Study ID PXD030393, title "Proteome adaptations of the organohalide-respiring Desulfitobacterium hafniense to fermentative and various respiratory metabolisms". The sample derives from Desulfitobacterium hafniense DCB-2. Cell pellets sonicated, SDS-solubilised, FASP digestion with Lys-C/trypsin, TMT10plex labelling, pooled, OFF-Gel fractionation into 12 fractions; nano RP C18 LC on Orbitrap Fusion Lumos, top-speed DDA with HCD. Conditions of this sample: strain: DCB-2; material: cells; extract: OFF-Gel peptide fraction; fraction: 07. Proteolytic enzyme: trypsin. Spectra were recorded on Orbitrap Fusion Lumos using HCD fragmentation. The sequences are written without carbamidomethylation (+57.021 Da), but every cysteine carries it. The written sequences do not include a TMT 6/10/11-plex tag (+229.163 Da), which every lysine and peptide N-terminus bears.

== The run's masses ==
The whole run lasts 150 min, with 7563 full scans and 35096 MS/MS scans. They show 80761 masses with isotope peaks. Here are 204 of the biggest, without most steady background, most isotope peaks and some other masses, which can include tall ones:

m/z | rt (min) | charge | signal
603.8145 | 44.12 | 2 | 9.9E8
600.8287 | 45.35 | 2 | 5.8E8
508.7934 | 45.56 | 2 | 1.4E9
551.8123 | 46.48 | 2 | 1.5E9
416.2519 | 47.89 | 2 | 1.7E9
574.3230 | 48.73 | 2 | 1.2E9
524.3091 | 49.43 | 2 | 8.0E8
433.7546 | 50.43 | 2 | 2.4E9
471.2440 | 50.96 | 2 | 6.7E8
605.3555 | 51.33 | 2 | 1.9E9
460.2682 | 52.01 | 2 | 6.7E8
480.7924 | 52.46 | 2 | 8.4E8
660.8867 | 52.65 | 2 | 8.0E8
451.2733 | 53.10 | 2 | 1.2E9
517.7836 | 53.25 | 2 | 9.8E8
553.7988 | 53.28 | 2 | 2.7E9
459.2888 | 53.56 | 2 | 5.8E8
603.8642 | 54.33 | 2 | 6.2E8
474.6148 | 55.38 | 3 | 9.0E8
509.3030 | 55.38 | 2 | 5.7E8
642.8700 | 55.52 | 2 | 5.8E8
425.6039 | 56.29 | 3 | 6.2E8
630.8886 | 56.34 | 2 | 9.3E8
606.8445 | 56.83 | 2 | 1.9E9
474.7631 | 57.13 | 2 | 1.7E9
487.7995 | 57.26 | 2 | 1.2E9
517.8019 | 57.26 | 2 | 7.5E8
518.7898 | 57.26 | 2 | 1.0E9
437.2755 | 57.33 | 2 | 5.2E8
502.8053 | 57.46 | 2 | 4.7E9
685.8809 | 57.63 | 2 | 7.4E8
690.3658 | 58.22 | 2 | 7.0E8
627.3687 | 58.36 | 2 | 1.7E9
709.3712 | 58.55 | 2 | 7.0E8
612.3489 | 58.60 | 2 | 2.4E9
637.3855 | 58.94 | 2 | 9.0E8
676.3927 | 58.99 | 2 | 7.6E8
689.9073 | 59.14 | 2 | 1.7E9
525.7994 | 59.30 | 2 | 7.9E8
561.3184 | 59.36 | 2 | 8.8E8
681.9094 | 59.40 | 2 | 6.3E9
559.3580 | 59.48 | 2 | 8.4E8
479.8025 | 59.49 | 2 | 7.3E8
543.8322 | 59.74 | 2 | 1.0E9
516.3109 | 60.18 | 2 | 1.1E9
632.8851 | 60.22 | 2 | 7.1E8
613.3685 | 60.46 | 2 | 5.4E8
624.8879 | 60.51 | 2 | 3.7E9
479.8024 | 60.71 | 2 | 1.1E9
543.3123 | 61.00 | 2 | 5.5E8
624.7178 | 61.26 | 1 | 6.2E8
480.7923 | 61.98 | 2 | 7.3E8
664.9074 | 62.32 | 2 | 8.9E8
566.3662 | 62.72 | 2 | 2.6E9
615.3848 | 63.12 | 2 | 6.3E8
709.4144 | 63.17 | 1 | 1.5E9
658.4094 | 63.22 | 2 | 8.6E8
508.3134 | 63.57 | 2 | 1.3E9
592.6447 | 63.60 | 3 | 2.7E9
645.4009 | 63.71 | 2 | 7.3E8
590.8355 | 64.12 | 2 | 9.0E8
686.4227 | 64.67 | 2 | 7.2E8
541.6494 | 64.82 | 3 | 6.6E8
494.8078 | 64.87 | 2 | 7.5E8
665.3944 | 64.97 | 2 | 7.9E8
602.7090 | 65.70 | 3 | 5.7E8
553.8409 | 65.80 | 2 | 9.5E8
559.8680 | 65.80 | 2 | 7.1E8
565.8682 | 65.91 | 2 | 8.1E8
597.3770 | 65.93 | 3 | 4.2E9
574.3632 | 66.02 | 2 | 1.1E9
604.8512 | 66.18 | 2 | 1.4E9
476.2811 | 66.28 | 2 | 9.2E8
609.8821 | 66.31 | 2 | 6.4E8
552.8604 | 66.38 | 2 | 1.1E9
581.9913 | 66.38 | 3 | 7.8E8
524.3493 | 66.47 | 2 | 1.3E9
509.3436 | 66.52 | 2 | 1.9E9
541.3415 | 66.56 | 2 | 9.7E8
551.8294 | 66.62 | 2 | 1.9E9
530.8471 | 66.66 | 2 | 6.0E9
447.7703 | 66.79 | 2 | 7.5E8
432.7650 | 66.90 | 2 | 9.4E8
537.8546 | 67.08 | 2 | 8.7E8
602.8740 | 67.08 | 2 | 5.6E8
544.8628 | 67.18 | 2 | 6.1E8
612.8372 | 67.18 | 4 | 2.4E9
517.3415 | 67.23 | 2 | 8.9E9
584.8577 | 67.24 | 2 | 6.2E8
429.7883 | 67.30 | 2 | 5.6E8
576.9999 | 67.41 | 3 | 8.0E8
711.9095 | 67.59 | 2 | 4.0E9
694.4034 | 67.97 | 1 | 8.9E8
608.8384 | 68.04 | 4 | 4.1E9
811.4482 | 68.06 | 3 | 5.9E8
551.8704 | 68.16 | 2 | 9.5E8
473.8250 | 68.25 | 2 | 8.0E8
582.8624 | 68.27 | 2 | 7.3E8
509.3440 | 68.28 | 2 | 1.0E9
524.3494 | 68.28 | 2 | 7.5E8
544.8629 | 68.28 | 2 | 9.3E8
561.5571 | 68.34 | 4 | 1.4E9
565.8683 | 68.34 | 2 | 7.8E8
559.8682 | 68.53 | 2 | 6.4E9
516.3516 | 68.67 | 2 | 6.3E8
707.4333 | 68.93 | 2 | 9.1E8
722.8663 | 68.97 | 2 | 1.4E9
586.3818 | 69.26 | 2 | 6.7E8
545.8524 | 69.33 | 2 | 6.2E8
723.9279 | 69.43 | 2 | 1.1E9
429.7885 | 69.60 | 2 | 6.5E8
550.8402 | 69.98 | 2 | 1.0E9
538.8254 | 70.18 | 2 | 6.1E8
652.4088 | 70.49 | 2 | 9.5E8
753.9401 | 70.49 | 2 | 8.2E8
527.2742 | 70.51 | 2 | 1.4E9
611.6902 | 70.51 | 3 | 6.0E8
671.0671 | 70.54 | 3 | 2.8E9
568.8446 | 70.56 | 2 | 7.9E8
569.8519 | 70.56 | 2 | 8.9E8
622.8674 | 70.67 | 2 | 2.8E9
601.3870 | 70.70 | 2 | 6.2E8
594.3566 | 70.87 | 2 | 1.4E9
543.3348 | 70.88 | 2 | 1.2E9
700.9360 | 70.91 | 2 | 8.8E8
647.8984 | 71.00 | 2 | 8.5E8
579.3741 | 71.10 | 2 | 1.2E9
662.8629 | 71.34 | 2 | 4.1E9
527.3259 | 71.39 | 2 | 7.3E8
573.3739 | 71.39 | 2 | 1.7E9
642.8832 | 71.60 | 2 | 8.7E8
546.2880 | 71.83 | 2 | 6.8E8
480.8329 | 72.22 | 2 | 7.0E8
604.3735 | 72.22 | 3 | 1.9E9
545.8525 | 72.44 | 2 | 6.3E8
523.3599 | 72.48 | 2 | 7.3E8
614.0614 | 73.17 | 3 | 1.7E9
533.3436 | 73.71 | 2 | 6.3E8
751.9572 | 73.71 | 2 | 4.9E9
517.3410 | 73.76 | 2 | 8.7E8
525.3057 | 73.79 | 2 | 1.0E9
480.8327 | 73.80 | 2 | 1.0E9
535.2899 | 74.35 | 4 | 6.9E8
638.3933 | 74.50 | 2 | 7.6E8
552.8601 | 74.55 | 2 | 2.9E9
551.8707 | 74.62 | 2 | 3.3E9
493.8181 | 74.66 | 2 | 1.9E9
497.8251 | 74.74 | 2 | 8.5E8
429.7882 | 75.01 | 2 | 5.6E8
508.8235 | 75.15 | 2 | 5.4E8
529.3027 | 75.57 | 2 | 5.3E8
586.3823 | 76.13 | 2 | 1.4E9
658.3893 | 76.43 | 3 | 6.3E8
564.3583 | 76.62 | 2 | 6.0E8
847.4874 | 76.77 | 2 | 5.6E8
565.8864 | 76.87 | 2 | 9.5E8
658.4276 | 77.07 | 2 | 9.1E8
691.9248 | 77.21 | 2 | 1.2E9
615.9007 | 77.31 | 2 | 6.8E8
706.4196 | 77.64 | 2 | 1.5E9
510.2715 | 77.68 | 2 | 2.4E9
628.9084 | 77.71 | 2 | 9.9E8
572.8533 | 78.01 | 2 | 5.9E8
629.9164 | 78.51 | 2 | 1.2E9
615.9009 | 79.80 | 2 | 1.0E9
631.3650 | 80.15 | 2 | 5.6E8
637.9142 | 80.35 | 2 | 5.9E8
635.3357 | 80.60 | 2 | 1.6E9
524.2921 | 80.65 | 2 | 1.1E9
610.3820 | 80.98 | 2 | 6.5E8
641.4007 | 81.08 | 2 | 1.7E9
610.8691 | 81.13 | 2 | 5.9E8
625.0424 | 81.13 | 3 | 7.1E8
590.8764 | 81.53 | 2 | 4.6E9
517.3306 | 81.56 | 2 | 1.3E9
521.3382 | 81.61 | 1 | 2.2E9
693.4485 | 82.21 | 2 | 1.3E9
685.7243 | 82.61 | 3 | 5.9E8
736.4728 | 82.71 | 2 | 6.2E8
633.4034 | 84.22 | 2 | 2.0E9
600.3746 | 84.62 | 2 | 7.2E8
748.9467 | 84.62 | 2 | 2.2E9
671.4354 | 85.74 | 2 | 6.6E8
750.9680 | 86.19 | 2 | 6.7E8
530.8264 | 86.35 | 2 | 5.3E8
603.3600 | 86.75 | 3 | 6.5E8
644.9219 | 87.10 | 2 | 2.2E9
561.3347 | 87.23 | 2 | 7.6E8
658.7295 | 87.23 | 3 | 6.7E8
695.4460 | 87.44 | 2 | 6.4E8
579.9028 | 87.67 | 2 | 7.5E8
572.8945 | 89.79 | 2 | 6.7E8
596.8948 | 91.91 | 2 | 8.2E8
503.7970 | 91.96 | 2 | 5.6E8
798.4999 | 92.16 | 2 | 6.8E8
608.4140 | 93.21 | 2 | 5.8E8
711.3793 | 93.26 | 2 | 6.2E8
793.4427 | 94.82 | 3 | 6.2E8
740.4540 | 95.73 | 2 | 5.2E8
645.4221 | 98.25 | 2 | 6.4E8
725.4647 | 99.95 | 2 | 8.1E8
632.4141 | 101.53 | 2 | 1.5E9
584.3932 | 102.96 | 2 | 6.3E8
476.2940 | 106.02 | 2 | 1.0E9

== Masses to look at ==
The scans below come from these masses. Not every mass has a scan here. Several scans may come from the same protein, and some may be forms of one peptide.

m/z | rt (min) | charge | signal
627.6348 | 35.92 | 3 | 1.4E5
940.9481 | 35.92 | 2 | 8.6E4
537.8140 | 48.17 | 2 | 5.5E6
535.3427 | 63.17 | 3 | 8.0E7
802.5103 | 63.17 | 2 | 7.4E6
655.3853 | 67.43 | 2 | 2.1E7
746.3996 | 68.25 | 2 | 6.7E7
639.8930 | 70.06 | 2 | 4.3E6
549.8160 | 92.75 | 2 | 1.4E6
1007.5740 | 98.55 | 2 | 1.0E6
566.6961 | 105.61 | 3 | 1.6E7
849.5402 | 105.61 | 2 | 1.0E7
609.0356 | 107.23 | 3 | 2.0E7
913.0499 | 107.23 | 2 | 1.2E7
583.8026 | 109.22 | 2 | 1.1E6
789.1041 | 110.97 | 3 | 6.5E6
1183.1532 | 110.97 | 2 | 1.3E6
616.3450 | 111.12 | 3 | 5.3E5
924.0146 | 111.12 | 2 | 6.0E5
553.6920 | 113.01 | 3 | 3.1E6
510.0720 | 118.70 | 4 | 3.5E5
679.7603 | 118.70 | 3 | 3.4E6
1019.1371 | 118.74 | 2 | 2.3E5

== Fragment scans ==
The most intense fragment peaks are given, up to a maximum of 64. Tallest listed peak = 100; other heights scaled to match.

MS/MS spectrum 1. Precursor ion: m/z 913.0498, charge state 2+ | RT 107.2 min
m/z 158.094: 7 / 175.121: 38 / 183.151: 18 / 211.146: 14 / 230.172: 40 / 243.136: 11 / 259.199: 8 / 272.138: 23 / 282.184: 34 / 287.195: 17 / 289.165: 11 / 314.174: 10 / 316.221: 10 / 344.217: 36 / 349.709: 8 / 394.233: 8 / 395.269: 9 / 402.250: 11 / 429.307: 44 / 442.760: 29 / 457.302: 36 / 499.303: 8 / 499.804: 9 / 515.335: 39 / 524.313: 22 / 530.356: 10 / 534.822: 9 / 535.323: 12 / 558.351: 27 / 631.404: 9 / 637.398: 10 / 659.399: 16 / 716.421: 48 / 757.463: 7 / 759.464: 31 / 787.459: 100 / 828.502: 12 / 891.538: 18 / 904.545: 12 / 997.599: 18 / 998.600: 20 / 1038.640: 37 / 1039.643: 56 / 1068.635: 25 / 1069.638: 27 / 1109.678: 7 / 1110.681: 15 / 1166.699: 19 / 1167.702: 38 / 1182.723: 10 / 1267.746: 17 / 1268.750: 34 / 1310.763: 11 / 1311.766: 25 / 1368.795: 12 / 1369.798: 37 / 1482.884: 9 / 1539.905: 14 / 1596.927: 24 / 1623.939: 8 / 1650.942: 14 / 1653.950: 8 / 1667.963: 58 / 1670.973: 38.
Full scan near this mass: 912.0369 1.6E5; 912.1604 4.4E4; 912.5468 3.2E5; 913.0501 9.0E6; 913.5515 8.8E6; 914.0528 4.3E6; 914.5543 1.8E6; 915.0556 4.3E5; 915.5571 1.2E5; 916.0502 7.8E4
Interpretation: GGLTTGAPIALEIINR
Probability: 99%
From: Chorismate synthase (aroC, B8FQ92)
Explained peaks:
158.094,y1-NH3
175.121,y1
183.151,internal PI-CO
211.146,internal PI
230.172,intact tag
243.136,internal LE
259.199,a1
272.138,y2-NH3
282.184,internal API
287.195,b1
289.165,y2
314.174,internal ALE
316.221,a2
344.217,b2
395.269,internal PIAL
402.250,y3
429.307,a3
457.302,b3
515.335,y4
524.313,internal PIALE
530.356,a4
558.351,b4
631.404,a5
637.398,internal PIALEI
659.399,b5
716.421,b6
757.463,y6
759.464,a7
787.459,b7
828.502,y7
997.599,b9
998.600,b9 isotope
1038.640,y9
1068.635,b10
1069.638,b10 isotope
1109.678,y10
1166.699,y11
1267.746,y12
1310.763,b12
1368.795,y13

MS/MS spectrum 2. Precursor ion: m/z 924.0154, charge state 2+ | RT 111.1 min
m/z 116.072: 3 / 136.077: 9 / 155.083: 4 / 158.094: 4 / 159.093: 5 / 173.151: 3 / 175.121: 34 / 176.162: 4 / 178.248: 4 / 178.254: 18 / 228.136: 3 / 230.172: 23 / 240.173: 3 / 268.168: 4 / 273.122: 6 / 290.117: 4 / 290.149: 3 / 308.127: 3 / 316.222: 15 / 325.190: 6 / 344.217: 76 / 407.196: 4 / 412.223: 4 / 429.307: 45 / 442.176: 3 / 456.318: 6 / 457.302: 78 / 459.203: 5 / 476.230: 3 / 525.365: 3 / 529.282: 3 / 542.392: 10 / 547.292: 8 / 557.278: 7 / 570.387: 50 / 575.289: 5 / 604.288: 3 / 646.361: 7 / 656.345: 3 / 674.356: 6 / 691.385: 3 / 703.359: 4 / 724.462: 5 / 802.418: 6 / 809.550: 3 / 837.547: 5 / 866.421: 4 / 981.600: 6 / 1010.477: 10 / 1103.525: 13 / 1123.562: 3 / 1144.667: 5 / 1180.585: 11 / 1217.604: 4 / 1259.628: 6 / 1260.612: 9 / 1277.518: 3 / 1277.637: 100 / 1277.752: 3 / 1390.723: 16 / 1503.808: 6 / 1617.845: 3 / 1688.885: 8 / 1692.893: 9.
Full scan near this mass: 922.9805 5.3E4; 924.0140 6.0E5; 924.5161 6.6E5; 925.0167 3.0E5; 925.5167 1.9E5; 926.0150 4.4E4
Interpretation: NLLPGLGSYVQWDR
Probability: 99%
From: Chorismate synthase (aroC, B8FQ92)
Explained peaks:
136.077,imm. Y
155.083,internal PG
158.094,y1-NH3
159.093,imm. W
175.121,y1
228.136,internal VQ
230.172,intact tag
268.168,internal LPG
273.122,y2-NH3
290.117,internal GSY-H2O
290.149,y2
308.127,internal GSY
316.222,a1
325.190,internal PGLG
344.217,b1
407.196,internal GSYV
412.223,internal PGLGS
429.307,a2
457.302,b2
459.203,y3-NH3
476.230,y3
542.392,a3
570.387,b3
575.289,internal PGLGSY
604.288,y4
703.359,y5
724.462,b5
809.550,a6
837.547,b6
866.421,y6
981.600,b8
1010.477,y8
1123.562,y9
1144.667,b9
1180.585,y10
1259.628,y11-H2O
1260.612,y11-NH3
1277.637,y11
1390.723,y12
1503.808,y13

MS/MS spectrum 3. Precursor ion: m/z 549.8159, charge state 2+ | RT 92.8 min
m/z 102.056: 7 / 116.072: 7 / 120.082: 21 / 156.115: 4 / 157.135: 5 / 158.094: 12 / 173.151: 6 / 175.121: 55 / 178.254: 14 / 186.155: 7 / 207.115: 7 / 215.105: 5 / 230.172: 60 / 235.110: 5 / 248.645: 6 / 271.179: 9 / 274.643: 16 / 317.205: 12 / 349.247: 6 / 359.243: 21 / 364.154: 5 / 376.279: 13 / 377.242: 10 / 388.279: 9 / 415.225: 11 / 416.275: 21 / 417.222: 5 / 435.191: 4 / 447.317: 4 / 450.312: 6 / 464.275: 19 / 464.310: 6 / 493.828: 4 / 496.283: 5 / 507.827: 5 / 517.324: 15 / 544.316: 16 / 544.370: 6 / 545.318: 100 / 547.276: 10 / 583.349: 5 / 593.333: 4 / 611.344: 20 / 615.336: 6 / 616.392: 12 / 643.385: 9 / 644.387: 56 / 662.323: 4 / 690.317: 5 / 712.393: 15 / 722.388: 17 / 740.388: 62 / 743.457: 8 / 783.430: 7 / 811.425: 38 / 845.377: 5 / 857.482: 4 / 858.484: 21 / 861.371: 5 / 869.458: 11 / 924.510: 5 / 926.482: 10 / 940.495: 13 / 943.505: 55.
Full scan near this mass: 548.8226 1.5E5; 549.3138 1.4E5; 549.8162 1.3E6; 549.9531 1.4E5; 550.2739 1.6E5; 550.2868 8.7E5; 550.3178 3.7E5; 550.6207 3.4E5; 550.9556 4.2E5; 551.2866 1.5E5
Interpretation: FSFEALR
Probability: 99%
From: Uncharacterized protein (Dhaf_2702, B8FWB6)
Explained peaks:
102.056,imm. E
120.082,imm. F
158.094,y1-NH3
175.121,y1
230.172,intact tag
271.179,y2-NH3
349.247,a1
359.243,y3
364.154,internal SFE
377.242,b1
435.191,internal SFEA
464.275,b2
583.349,a3
593.333,b3-H2O
611.344,b3
712.393,a4
722.388,y6
740.388,b4
783.430,a5
811.425,b5
924.510,b6

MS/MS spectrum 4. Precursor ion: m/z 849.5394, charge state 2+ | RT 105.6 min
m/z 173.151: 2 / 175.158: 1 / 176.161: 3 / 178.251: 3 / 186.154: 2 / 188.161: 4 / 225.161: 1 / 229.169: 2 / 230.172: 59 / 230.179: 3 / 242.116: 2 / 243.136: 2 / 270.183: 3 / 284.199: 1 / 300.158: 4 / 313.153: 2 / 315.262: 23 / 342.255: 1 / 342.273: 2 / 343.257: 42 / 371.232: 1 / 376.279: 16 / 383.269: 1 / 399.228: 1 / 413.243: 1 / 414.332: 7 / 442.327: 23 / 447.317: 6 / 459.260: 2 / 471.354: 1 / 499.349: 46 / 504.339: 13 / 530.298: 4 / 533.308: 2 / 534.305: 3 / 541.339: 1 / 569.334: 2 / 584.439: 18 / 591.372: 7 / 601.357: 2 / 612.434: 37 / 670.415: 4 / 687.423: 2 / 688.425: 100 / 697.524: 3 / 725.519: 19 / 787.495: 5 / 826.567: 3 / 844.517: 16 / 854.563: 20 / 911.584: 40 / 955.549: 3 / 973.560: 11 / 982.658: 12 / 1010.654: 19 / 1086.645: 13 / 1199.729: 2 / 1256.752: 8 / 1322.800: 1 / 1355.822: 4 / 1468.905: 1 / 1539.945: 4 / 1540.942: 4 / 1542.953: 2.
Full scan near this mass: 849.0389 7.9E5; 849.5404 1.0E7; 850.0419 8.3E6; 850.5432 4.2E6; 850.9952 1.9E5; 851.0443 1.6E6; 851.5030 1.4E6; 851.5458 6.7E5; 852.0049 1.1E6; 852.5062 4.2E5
Interpretation: LVGILEGVPSGAK
Probability: 99%
From: Chorismate synthase (aroC, B8FQ92)
Explained peaks:
230.172,intact tag
242.116,internal PSG
243.136,internal LE
270.183,internal VGI
284.199,internal GIL
300.158,internal LEG
313.153,internal PSGA
315.262,a1
343.257,b1
376.279,y1
383.269,internal VGIL
399.228,internal LEGV
413.243,internal GILE
414.332,a2
442.327,b2
447.317,y2
471.354,a3
499.349,b3
504.339,y3
584.439,a4
591.372,y4
612.434,b4
670.415,y5-H2O
688.425,y5
697.524,a5
725.519,b5
787.495,y6
826.567,a6
844.517,y7
854.563,b6
911.584,b7
955.549,y8-H2O
973.560,y8
982.658,a8
1010.654,b8
1086.645,y9
1199.729,y10
1256.752,y11
1322.800,b12
1355.822,y12

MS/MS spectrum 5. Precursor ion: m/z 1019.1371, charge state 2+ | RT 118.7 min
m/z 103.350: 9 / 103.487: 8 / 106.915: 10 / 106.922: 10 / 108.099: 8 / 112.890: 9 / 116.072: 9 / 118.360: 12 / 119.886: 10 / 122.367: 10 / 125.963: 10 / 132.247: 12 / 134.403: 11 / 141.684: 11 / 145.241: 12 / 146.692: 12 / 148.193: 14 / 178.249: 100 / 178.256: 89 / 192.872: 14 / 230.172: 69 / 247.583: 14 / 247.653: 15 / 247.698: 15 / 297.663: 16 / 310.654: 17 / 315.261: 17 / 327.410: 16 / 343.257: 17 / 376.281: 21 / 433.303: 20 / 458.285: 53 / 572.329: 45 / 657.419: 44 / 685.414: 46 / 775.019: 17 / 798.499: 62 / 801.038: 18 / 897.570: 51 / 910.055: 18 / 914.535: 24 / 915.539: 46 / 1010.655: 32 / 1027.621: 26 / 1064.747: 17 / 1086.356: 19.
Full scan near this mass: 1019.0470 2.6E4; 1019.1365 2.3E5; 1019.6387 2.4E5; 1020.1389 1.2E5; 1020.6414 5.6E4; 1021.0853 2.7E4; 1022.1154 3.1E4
Interpretation: IDNIIVLIGPNNVGK
Probability: 99%
From: ATP-dependent endonuclease of the OLD family-like protein (Dhaf_4449, B8FVQ2)
Explained peaks:
230.172,intact tag
315.261,a1
343.257,b1
376.281,y1
433.303,y2
458.285,b2
572.329,b3
657.419,a4
685.414,b4
798.499,b5
897.570,b6
914.535,y7
1010.655,b7
1027.621,y8

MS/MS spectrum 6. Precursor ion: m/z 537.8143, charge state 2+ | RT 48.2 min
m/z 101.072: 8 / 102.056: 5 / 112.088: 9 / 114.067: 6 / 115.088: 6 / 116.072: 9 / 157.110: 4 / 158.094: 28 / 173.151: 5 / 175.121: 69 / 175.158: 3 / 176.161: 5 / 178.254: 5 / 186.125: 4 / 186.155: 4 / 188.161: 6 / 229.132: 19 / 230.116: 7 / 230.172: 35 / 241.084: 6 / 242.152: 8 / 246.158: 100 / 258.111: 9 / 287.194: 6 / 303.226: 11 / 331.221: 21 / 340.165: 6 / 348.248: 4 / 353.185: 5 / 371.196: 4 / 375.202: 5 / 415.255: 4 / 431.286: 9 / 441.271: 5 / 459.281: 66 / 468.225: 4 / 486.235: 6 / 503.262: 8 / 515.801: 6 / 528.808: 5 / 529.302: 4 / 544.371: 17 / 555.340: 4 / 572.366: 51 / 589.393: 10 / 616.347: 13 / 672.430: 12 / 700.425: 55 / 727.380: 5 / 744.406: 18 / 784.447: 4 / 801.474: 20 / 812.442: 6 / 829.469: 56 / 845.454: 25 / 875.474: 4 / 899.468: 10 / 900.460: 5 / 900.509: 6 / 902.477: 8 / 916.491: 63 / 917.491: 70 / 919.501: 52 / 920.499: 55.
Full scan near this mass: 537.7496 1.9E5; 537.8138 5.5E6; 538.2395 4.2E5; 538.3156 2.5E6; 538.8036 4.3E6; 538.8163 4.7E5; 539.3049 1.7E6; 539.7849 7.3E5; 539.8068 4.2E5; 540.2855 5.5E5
Interpretation: TQLQEAR
Probability: 99%
From: a variant or close relative of Chorismate synthase (aroC, B8FQ92)
Explained peaks:
101.072,imm. Q
102.056,imm. E
112.088,imm. R-NH3
157.110,y1-H2O
158.094,y1-NH3
175.121,y1
229.132,y2-NH3
230.116,internal QE-CO
230.172,intact tag
242.152,internal QL
246.158,y2
258.111,internal QE
303.226,a1
331.221,b1
353.185,internal LQE-H2O
371.196,internal LQE
375.202,y3
431.286,a2
441.271,b2-H2O
459.281,b2
486.235,y4-NH3
503.262,y4
528.808,prec-H2O++
529.302,prec-NH3++
544.371,a3
555.340,b3-NH3
572.366,b3
616.347,y5
672.430,a4
700.425,b4
727.380,y6-NH3
744.406,y6
801.474,a5
812.442,b5-NH3
829.469,b5
900.509,b6

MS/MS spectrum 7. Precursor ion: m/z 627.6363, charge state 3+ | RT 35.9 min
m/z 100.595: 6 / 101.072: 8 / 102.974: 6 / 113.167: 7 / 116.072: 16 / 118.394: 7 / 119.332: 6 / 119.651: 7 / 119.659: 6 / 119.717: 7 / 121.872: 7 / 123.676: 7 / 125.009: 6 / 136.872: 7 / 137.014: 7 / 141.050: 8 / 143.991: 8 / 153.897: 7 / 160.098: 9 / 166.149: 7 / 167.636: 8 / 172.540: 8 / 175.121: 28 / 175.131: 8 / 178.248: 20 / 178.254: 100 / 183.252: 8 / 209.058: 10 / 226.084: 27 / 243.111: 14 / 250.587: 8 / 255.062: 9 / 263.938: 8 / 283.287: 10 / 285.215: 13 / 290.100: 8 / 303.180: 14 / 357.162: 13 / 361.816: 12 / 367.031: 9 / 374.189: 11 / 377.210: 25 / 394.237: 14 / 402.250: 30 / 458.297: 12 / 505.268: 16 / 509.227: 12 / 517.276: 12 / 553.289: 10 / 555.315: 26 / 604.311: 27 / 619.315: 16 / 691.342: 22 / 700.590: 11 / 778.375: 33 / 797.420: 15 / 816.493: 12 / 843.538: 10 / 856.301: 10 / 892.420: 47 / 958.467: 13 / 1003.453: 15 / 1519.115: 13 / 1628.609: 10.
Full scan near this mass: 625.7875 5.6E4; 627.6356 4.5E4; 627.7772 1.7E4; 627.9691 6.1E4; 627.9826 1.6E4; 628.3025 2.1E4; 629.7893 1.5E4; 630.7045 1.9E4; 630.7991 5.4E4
Interpretation: M(+15.99)QNQNQNSSSDVQR
Probability: 99%
From: Uncharacterized protein (Dhaf_0856, B8FX33)
Explained peaks:
101.072,imm. Q
175.121,y1
290.100,internal SSD
303.180,y2
377.210,b1
402.250,y3
505.268,b2
517.276,y4
555.315,b3-CH4SO
604.311,y5
619.315,b3
691.342,y6
778.375,y7
797.420,b5-CH4SO
892.420,y8
1003.453,y9-NH3

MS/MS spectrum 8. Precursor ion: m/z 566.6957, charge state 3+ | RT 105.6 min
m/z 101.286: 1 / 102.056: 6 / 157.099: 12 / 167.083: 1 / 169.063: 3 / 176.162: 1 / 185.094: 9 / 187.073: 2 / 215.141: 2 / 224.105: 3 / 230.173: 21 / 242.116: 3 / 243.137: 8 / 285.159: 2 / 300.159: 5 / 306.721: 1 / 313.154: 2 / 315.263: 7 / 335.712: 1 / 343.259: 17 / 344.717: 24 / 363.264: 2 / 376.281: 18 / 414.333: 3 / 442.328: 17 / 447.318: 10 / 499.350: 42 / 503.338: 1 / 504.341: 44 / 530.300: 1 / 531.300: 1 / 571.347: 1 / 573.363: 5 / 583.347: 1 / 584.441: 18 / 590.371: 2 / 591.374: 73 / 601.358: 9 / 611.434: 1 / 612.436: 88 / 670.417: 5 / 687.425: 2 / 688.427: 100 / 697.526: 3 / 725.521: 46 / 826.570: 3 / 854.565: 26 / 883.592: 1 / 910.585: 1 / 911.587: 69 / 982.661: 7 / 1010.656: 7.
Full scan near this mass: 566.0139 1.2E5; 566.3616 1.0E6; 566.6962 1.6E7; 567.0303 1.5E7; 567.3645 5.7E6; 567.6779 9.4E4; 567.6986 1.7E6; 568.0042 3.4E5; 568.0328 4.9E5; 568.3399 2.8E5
The same neutral mass as scan 4, at another charge and at about the same time. Recurring here: that scan's b6, b7, b8, y1, y2, y3, y4 and y5.
Interpretation: LVGILEGVPSGAK
Probability: 99%
From: Chorismate synthase (aroC, B8FQ92)
Explained peaks:
102.056,imm. E
157.099,internal VG
167.083,internal PS-H2O
169.063,internal EG-H2O
185.094,internal PS
187.073,internal EG
215.141,internal LE-CO
224.105,internal PSG-H2O
230.173,intact tag
242.116,internal PSG
243.137,internal LE
300.159,internal LEG
313.154,internal PSGA
315.263,a1
335.712,y5-H2O++
343.259,b1
344.717,y5++
376.281,y1
414.333,a2
442.328,b2
447.318,y2
499.350,b3
504.341,y3
573.363,y4-H2O
584.441,a4
591.374,y4
612.436,b4
670.417,y5-H2O
688.427,y5
697.526,a5
725.521,b5
826.570,a6
854.565,b6
883.592,a7
911.587,b7
982.661,a8
1010.656,b8

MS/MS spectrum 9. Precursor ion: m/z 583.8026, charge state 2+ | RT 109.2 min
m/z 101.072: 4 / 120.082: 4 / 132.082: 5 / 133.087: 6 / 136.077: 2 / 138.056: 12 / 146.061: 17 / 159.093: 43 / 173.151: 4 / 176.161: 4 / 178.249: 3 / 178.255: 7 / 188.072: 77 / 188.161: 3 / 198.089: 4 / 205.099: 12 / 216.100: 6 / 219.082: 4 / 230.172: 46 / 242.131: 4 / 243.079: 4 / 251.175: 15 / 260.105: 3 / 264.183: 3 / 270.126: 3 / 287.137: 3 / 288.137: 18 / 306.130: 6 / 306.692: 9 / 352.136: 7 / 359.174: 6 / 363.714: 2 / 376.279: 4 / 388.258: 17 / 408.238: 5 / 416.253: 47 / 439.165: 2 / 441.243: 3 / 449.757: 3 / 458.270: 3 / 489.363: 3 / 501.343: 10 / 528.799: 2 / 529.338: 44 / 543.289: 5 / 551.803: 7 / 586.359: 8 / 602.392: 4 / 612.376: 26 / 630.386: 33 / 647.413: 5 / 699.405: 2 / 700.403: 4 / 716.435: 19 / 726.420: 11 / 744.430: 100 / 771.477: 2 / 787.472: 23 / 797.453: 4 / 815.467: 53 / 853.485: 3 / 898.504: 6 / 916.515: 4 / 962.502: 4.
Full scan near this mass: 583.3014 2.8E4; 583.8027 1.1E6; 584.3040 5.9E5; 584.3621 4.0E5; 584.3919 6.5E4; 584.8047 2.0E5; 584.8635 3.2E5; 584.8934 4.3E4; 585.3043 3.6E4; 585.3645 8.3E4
Interpretation: WITNAM(+15.99)W
Probability: 99%
From: ATP-dependent endonuclease of the OLD family-like protein (Dhaf_4449, B8FVQ2)
Explained peaks:
159.093,imm. W
198.089,internal TN-H2O
205.099,y1
216.100,internal TN
219.082,internal AM(+15.99)
230.172,intact tag
287.137,internal TNA
288.137,y2-CH4SO
352.136,y2
359.174,y3-CH4SO
388.258,a1
416.253,b1
501.343,a2
529.338,b2
551.803,prec-CH4SO++
602.392,a3
612.376,b3-H2O
630.386,b3
716.435,a4
726.420,b4-H2O
744.430,b4
787.472,a5
797.453,b5-H2O
815.467,b5
898.504,b6-CH4SO
962.502,b6

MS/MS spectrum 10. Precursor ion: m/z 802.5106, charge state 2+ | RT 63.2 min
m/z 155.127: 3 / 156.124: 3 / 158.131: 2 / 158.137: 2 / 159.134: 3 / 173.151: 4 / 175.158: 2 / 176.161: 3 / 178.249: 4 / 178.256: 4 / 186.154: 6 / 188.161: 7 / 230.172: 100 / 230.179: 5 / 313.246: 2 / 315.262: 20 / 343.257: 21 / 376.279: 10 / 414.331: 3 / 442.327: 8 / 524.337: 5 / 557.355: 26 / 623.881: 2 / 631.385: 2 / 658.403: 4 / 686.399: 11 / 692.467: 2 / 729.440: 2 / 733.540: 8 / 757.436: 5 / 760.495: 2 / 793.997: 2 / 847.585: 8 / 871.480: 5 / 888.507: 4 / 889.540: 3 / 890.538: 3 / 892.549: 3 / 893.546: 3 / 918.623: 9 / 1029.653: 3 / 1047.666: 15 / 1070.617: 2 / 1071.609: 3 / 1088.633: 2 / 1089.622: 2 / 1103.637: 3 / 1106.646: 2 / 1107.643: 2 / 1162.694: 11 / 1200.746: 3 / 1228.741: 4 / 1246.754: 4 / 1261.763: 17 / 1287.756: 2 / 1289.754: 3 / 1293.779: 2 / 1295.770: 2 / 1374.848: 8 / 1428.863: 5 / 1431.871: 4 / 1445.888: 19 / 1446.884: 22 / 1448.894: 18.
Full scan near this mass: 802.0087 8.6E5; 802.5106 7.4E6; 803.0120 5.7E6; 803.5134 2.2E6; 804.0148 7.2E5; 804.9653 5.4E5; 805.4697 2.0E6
Interpretation: IVDEANKK
Probability: 99%
From: ATP-dependent endonuclease of the OLD family-like protein (Dhaf_4449, B8FVQ2)
Explained peaks:
230.172,intact tag
315.262,a1
343.257,b1
376.279,y1
414.331,a2
442.327,b2
524.337,y5++
557.355,b3
631.385,y7++
658.403,a4
686.399,b4
729.440,a5
733.540,y2
757.436,b5
793.997,prec-NH3++
847.585,y3
871.480,b6
918.623,y4
1029.653,y5-H2O
1047.666,y5
1162.694,y6
1200.746,a7
1228.741,b7
1261.763,y7

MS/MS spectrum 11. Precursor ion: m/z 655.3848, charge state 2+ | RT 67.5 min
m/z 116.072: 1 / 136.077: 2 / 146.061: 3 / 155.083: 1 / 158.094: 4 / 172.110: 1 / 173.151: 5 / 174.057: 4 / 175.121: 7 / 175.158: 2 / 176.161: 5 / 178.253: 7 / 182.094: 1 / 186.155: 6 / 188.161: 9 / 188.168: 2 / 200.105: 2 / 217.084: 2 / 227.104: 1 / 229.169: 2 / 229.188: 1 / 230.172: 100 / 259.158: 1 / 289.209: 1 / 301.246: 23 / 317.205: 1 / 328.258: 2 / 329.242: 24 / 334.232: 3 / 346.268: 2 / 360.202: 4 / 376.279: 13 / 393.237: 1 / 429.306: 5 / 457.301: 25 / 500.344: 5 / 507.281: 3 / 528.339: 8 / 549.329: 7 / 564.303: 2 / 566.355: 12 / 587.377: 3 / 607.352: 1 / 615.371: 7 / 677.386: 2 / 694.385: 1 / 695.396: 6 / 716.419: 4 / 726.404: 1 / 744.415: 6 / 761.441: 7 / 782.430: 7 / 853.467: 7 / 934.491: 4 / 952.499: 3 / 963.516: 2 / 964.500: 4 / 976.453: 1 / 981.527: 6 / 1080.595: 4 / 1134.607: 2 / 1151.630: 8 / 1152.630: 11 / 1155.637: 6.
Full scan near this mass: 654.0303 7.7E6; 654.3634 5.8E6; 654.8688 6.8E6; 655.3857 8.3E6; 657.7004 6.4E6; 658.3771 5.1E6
Interpretation: VQASEW(+3.99)K
Probability: 90%
From: Chorismate synthase (aroC, B8FQ92)
Explained peaks:
172.110,internal QA-CO
200.105,internal QA
217.084,internal SE
230.172,intact tag
301.246,a1
329.242,b1
376.279,y1
429.306,a2
457.301,b2
500.344,a3
528.339,b3
549.329,y2-NH3
566.355,y2
587.377,a4
615.371,b4
677.386,y3-H2O
695.396,y3
716.419,a5
726.404,b5-H2O
744.415,b5
782.430,y4
853.467,y5
934.491,b6
963.516,y6-H2O
964.500,y6-NH3
981.527,y6

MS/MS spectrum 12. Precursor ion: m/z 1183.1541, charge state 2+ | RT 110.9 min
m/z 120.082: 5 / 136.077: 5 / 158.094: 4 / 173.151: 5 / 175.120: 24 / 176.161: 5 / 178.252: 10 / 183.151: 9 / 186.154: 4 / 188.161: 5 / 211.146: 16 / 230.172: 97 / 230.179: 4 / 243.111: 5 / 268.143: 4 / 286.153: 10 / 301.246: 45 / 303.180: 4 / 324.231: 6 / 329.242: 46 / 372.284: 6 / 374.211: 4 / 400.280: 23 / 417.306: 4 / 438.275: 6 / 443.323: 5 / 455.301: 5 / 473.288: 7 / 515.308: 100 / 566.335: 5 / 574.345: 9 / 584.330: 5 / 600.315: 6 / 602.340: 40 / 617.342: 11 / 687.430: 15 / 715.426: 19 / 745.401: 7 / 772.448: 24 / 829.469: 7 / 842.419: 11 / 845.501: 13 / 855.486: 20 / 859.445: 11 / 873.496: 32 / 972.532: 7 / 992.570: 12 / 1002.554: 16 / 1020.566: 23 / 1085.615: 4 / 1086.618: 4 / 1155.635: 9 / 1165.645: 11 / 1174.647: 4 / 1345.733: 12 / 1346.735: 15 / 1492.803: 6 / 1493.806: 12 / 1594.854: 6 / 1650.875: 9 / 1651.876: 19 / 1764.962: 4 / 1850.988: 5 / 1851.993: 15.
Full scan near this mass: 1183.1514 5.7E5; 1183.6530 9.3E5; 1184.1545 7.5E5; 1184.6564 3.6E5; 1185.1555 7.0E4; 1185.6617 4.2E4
Interpretation: VADSLGTFYPLINQGSGLQR
Probability: 99%
From: ATP-dependent endonuclease of the OLD family-like protein (Dhaf_4449, B8FVQ2)
Explained peaks:
120.082,imm. F
136.077,imm. Y
158.094,y1-NH3
175.120,y1
183.151,internal PL-CO
211.146,internal PL
230.172,intact tag
243.111,internal NQ
286.153,y2-NH3
301.246,a1
303.180,y2
324.231,internal PLI
329.242,b1
372.284,a2
374.211,internal YPL
400.280,b2
438.275,internal PLIN
473.288,y4
515.308,b3
566.335,internal PLINQ
574.345,a4
584.330,b4-H2O
600.315,y6-NH3
602.340,b4
617.342,y6
687.430,a5
715.426,b5
745.401,y7
772.448,b6
842.419,y8-NH3
845.501,a7
855.486,b7-H2O
859.445,y8
873.496,b7
972.532,y9
992.570,a8
1002.554,b8-H2O
1020.566,b8
1085.615,y10
1086.618,y10 isotope
1165.645,y11-NH3
1174.647,prec-NH3++
1345.733,y12
1346.735,y12 isotope
1492.803,y13
1650.875,y15
1850.988,y17

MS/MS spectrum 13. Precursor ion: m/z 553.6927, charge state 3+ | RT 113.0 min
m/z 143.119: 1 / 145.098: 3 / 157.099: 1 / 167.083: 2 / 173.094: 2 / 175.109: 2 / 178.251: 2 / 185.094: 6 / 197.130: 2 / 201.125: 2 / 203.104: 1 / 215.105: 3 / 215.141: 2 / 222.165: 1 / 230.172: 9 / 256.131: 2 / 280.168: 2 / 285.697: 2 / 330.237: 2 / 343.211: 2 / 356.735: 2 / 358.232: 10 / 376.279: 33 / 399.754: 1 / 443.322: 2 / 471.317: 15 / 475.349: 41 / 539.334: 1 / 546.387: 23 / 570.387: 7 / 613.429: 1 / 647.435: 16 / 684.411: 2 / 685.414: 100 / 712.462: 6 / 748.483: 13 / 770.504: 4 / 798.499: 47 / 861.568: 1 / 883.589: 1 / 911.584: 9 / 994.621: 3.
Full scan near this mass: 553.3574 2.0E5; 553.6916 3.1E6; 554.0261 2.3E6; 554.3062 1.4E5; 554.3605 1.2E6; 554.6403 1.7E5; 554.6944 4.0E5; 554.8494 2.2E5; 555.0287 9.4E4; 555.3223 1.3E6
Interpretation: QIVDILTTAVK
Probability: 99%
From: ATP-dependent endonuclease of the OLD family-like protein (Dhaf_4449, B8FVQ2)
Explained peaks:
145.098,internal TA-CO
173.094,internal TA
175.109,internal TT-CO
185.094,internal TT-H2O
197.130,internal LT-H2O
203.104,internal TT
215.105,internal VD
215.141,internal LT
230.172,intact tag
330.237,a1
358.232,b1
376.279,y1
443.322,a2
471.317,b2
475.349,y2
546.387,y3
570.387,b3
647.435,y4
685.414,b4
748.483,y5
770.504,a5
798.499,b5
861.568,y6
883.589,a6
911.584,b6
994.621,b7-H2O

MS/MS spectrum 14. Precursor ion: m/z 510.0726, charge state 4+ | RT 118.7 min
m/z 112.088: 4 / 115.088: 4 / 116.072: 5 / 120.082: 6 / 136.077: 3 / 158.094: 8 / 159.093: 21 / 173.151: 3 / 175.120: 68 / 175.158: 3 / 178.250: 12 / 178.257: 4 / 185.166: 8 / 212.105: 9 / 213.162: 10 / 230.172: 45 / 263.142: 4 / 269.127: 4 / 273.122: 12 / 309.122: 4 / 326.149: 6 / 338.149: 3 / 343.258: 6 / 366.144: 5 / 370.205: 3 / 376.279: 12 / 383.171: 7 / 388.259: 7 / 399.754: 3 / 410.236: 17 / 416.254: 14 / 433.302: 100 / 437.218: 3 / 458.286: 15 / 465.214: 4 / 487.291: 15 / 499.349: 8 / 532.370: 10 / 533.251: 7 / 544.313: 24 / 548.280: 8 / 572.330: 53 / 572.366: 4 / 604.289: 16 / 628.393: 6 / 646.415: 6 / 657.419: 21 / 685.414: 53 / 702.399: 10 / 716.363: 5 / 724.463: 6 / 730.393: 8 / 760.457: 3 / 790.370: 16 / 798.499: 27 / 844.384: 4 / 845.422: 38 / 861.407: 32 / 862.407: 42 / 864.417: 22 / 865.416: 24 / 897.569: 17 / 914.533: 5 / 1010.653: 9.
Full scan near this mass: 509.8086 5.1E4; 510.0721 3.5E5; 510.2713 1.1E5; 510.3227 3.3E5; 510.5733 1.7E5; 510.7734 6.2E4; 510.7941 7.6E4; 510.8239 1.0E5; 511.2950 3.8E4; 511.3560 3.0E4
Same neutral mass as scan 5, at another charge and at about the same time. Recurring here: scan 5's b3, b4, b5, b6, b7, y1, y2 and y7.
Interpretation: IDNIIVLIGPNNVGK
Probability: 99%
From: ATP-dependent endonuclease of the OLD family-like protein (Dhaf_4449, B8FVQ2)
Explained peaks:
230.172,intact tag
269.127,internal GPN
326.149,internal PNN
343.258,b1
376.279,y1
383.171,internal GPNN
433.302,y2
458.286,b2
532.370,y3
572.330,b3
646.415,y4
657.419,a4
685.414,b4
760.457,y5
798.499,b5
897.569,b6
914.533,y7
1010.653,b7

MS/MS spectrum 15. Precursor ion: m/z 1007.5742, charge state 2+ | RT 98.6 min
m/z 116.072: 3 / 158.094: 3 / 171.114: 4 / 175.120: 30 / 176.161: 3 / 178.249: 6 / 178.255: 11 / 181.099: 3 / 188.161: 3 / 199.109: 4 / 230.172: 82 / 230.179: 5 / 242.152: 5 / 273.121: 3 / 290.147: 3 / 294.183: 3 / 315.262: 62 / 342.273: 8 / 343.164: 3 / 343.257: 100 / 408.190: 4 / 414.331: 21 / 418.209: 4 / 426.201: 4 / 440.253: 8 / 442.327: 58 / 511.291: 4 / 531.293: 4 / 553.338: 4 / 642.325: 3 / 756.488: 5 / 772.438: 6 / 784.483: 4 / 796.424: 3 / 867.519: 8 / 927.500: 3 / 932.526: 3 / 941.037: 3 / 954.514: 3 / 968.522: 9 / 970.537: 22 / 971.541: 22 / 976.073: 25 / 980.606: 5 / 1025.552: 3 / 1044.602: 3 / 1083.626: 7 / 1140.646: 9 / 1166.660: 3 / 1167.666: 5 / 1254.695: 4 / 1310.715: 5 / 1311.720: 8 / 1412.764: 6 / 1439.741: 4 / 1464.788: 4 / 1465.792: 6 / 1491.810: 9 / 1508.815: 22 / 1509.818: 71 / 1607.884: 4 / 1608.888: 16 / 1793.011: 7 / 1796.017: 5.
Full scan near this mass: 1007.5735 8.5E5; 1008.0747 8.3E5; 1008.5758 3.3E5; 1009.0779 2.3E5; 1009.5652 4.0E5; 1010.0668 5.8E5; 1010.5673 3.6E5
Interpretation: LVPTGSM(+15.99)LPTIQLQDR
Probability: 50%
Other candidates: IVPTGSM(+15.99)LPTIQLQDR - 50%
Mass alone cannot separate the I and L versions.
From: Signal peptidase I (Dhaf_2722, B8FWD6)
Explained peaks (best match):
158.094,y1-NH3
171.114,internal PT-CO
175.120,y1
181.099,internal PT-H2O
199.109,internal PT
230.172,intact tag
242.152,internal IQ
273.121,y2-NH3
290.147,y2
315.262,a1
343.164,internal PTGS
343.257,b1
414.331,a2
418.209,y3
440.253,internal PTIQ
442.327,b2
531.293,y4
553.338,internal PTIQL
642.325,y5-NH3
756.488,a6
772.438,y6
784.483,b6
867.519,b7-CH4SO
970.537,y8
971.541,y8 isotope
980.606,b8-CH4SO
1044.602,b8
1083.626,y9
1166.660,y10-CH4SO
1310.715,y12-CH4SO
1508.815,y14-CH4SO
1607.884,y15-CH4SO

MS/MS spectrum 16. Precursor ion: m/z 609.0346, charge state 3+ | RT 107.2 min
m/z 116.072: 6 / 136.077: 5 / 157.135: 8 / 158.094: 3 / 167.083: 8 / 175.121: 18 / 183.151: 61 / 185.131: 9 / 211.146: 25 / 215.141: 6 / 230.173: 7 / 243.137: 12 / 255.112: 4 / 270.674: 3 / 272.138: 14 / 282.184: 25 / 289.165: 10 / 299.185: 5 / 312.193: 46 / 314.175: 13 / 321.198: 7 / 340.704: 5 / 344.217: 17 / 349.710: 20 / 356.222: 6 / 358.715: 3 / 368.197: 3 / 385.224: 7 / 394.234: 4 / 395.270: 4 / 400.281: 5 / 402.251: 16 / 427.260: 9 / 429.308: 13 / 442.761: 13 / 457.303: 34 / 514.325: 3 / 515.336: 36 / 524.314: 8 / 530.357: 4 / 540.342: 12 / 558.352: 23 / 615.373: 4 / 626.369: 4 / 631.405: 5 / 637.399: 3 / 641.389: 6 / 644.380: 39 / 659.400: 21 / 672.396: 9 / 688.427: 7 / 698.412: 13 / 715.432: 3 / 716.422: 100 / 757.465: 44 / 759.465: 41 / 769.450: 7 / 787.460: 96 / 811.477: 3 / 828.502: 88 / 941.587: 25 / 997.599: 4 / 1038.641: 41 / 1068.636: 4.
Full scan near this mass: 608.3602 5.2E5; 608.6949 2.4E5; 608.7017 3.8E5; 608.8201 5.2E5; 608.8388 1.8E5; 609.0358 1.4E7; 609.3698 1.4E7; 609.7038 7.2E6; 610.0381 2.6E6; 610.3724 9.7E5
Same neutral mass as scan 1, in a different charge state and at about the same time. Recurring here: scan 1's b10, y1, y2, y3, y4, y6, y7 and y9.
Interpretation: GGLTTGAPIALEIINR
Probability: 99%
From: Chorismate synthase (aroC, B8FQ92)
Explained peaks:
157.135,internal IA-CO
158.094,y1-NH3
175.121,y1
183.151,internal PI-CO
185.131,internal IA
211.146,internal PI
215.141,internal LT
230.173,intact tag
243.137,internal LE
272.138,y2-NH3
282.184,internal API
289.165,y2
314.175,internal ALE
344.217,b2
356.222,internal LEI
385.224,y3-NH3
395.270,internal PIAL
402.251,y3
427.260,internal IALE
429.308,a3
457.303,b3
515.336,y4
524.314,internal PIALE
530.357,a4
540.342,b4-H2O
558.352,b4
626.369,y5-H2O
631.405,a5
637.399,internal PIALEI
641.389,b5-H2O
644.380,y5
659.400,b5
688.427,a6
698.412,b6-H2O
716.422,b6
757.465,y6
759.465,a7
769.450,b7-H2O
787.460,b7
811.477,y7-NH3
828.502,y7
941.587,y8
997.599,b9
1038.641,y9
1068.636,b10

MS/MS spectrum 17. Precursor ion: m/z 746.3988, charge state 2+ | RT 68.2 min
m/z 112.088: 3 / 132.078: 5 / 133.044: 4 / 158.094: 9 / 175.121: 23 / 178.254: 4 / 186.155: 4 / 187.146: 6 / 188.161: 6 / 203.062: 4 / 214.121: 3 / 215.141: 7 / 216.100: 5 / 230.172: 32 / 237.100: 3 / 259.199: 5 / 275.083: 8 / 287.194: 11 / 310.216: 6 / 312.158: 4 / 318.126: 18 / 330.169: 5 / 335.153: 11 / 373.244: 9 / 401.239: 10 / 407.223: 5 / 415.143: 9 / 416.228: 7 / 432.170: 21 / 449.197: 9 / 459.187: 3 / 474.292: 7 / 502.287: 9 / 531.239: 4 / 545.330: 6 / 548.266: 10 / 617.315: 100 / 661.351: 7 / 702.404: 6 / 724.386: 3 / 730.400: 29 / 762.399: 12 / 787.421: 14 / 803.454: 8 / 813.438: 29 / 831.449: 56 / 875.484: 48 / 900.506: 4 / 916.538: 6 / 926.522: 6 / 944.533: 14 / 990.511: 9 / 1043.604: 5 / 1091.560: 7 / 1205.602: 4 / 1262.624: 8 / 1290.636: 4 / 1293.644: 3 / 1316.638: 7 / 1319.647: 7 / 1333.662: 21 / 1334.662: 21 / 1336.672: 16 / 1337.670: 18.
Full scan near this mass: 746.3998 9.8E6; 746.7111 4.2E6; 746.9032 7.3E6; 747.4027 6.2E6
Interpretation: GNTDITIVNCR
Probability: 99%
From: ATP-dependent endonuclease of the OLD family-like protein (Dhaf_4449, B8FVQ2)
Explained peaks:
112.088,imm. R-NH3
133.044,imm. C(cam)
158.094,y1-NH3
175.121,y1
187.146,internal IT-CO
214.121,internal VN
215.141,internal IT
216.100,internal NT
230.172,intact tag
259.199,a1
275.083,internal NC
287.194,b1
312.158,internal TDI-H2O
318.126,y2-NH3
330.169,internal TDI
335.153,y2
373.244,a2
401.239,b2
432.170,y3-NH3
449.197,y3
474.292,a3
502.287,b3
531.239,y4-NH3
548.266,y4
617.315,b4
661.351,y5
702.404,a5
730.400,b5
762.399,y6
803.454,a6
813.438,b6-H2O
831.449,b6
875.484,y7
916.538,a7
926.522,b7-H2O
944.533,b7
990.511,y8
1043.604,b8
1091.560,y9
1205.602,y10

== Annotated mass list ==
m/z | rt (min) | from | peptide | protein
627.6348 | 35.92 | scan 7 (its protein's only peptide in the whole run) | M(+15.99)QNQNQNSSSDVQR | Uncharacterized protein (B8FX33) (rests on one peptide)
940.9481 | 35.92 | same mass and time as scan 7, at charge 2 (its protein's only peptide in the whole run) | M(+15.99)QNQNQNSSSDVQR | Uncharacterized protein (B8FX33) (rests on one peptide)
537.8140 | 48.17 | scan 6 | TQLQEAR | a variant or close relative of aroC
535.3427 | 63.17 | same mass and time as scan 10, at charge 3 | IVDEANKK | ATP-dependent endonuclease of the OLD family-like protein (B8FVQ2)
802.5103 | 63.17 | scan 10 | IVDEANKK | ATP-dependent endonuclease of the OLD family-like protein (B8FVQ2)
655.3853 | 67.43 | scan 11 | VQASEW(+3.99)K | aroC
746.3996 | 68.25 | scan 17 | GNTDITIVNCR | ATP-dependent endonuclease of the OLD family-like protein (B8FVQ2)
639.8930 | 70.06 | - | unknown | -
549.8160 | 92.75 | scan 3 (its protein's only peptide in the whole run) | FSFEALR | Uncharacterized protein (B8FWB6) (rests on one peptide)
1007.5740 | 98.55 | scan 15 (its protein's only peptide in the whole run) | LVPTGSM(+15.99)LPTIQLQDR (I or L uncertain) | Signal peptidase I (B8FWD6) (rests on one peptide)
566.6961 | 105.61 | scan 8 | LVGILEGVPSGAK | aroC
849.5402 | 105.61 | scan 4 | LVGILEGVPSGAK | aroC
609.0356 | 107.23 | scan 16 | GGLTTGAPIALEIINR | aroC
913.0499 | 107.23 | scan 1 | GGLTTGAPIALEIINR | aroC
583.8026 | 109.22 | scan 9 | WITNAM(+15.99)W | ATP-dependent endonuclease of the OLD family-like protein (B8FVQ2)
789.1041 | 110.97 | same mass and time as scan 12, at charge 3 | VADSLGTFYPLINQGSGLQR | ATP-dependent endonuclease of the OLD family-like protein (B8FVQ2)
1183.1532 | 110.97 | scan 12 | VADSLGTFYPLINQGSGLQR | ATP-dependent endonuclease of the OLD family-like protein (B8FVQ2)
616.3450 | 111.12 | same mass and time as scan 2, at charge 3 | NLLPGLGSYVQWDR | aroC
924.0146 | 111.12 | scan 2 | NLLPGLGSYVQWDR | aroC
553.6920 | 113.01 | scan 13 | QIVDILTTAVK | ATP-dependent endonuclease of the OLD family-like protein (B8FVQ2)
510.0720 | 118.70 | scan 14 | IDNIIVLIGPNNVGK | ATP-dependent endonuclease of the OLD family-like protein (B8FVQ2)
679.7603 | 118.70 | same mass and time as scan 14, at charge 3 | IDNIIVLIGPNNVGK | ATP-dependent endonuclease of the OLD family-like protein (B8FVQ2)
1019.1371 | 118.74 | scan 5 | IDNIIVLIGPNNVGK | ATP-dependent endonuclease of the OLD family-like protein (B8FVQ2)

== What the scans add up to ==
- Scans 1, 2, 4, 6, 8, 11 and 16: 5 peptides of Chorismate synthase (aroC, B8FQ92) or of its close relatives.
- Scans 5, 9, 10, 12, 13, 14 and 17: 6 peptides of ATP-dependent endonuclease of the OLD family-like protein (Dhaf_4449, B8FVQ2). These scans cover residues 23-37, 159-169, 244-263, 410-420, 456-462 and 468-475 of its 564 residues.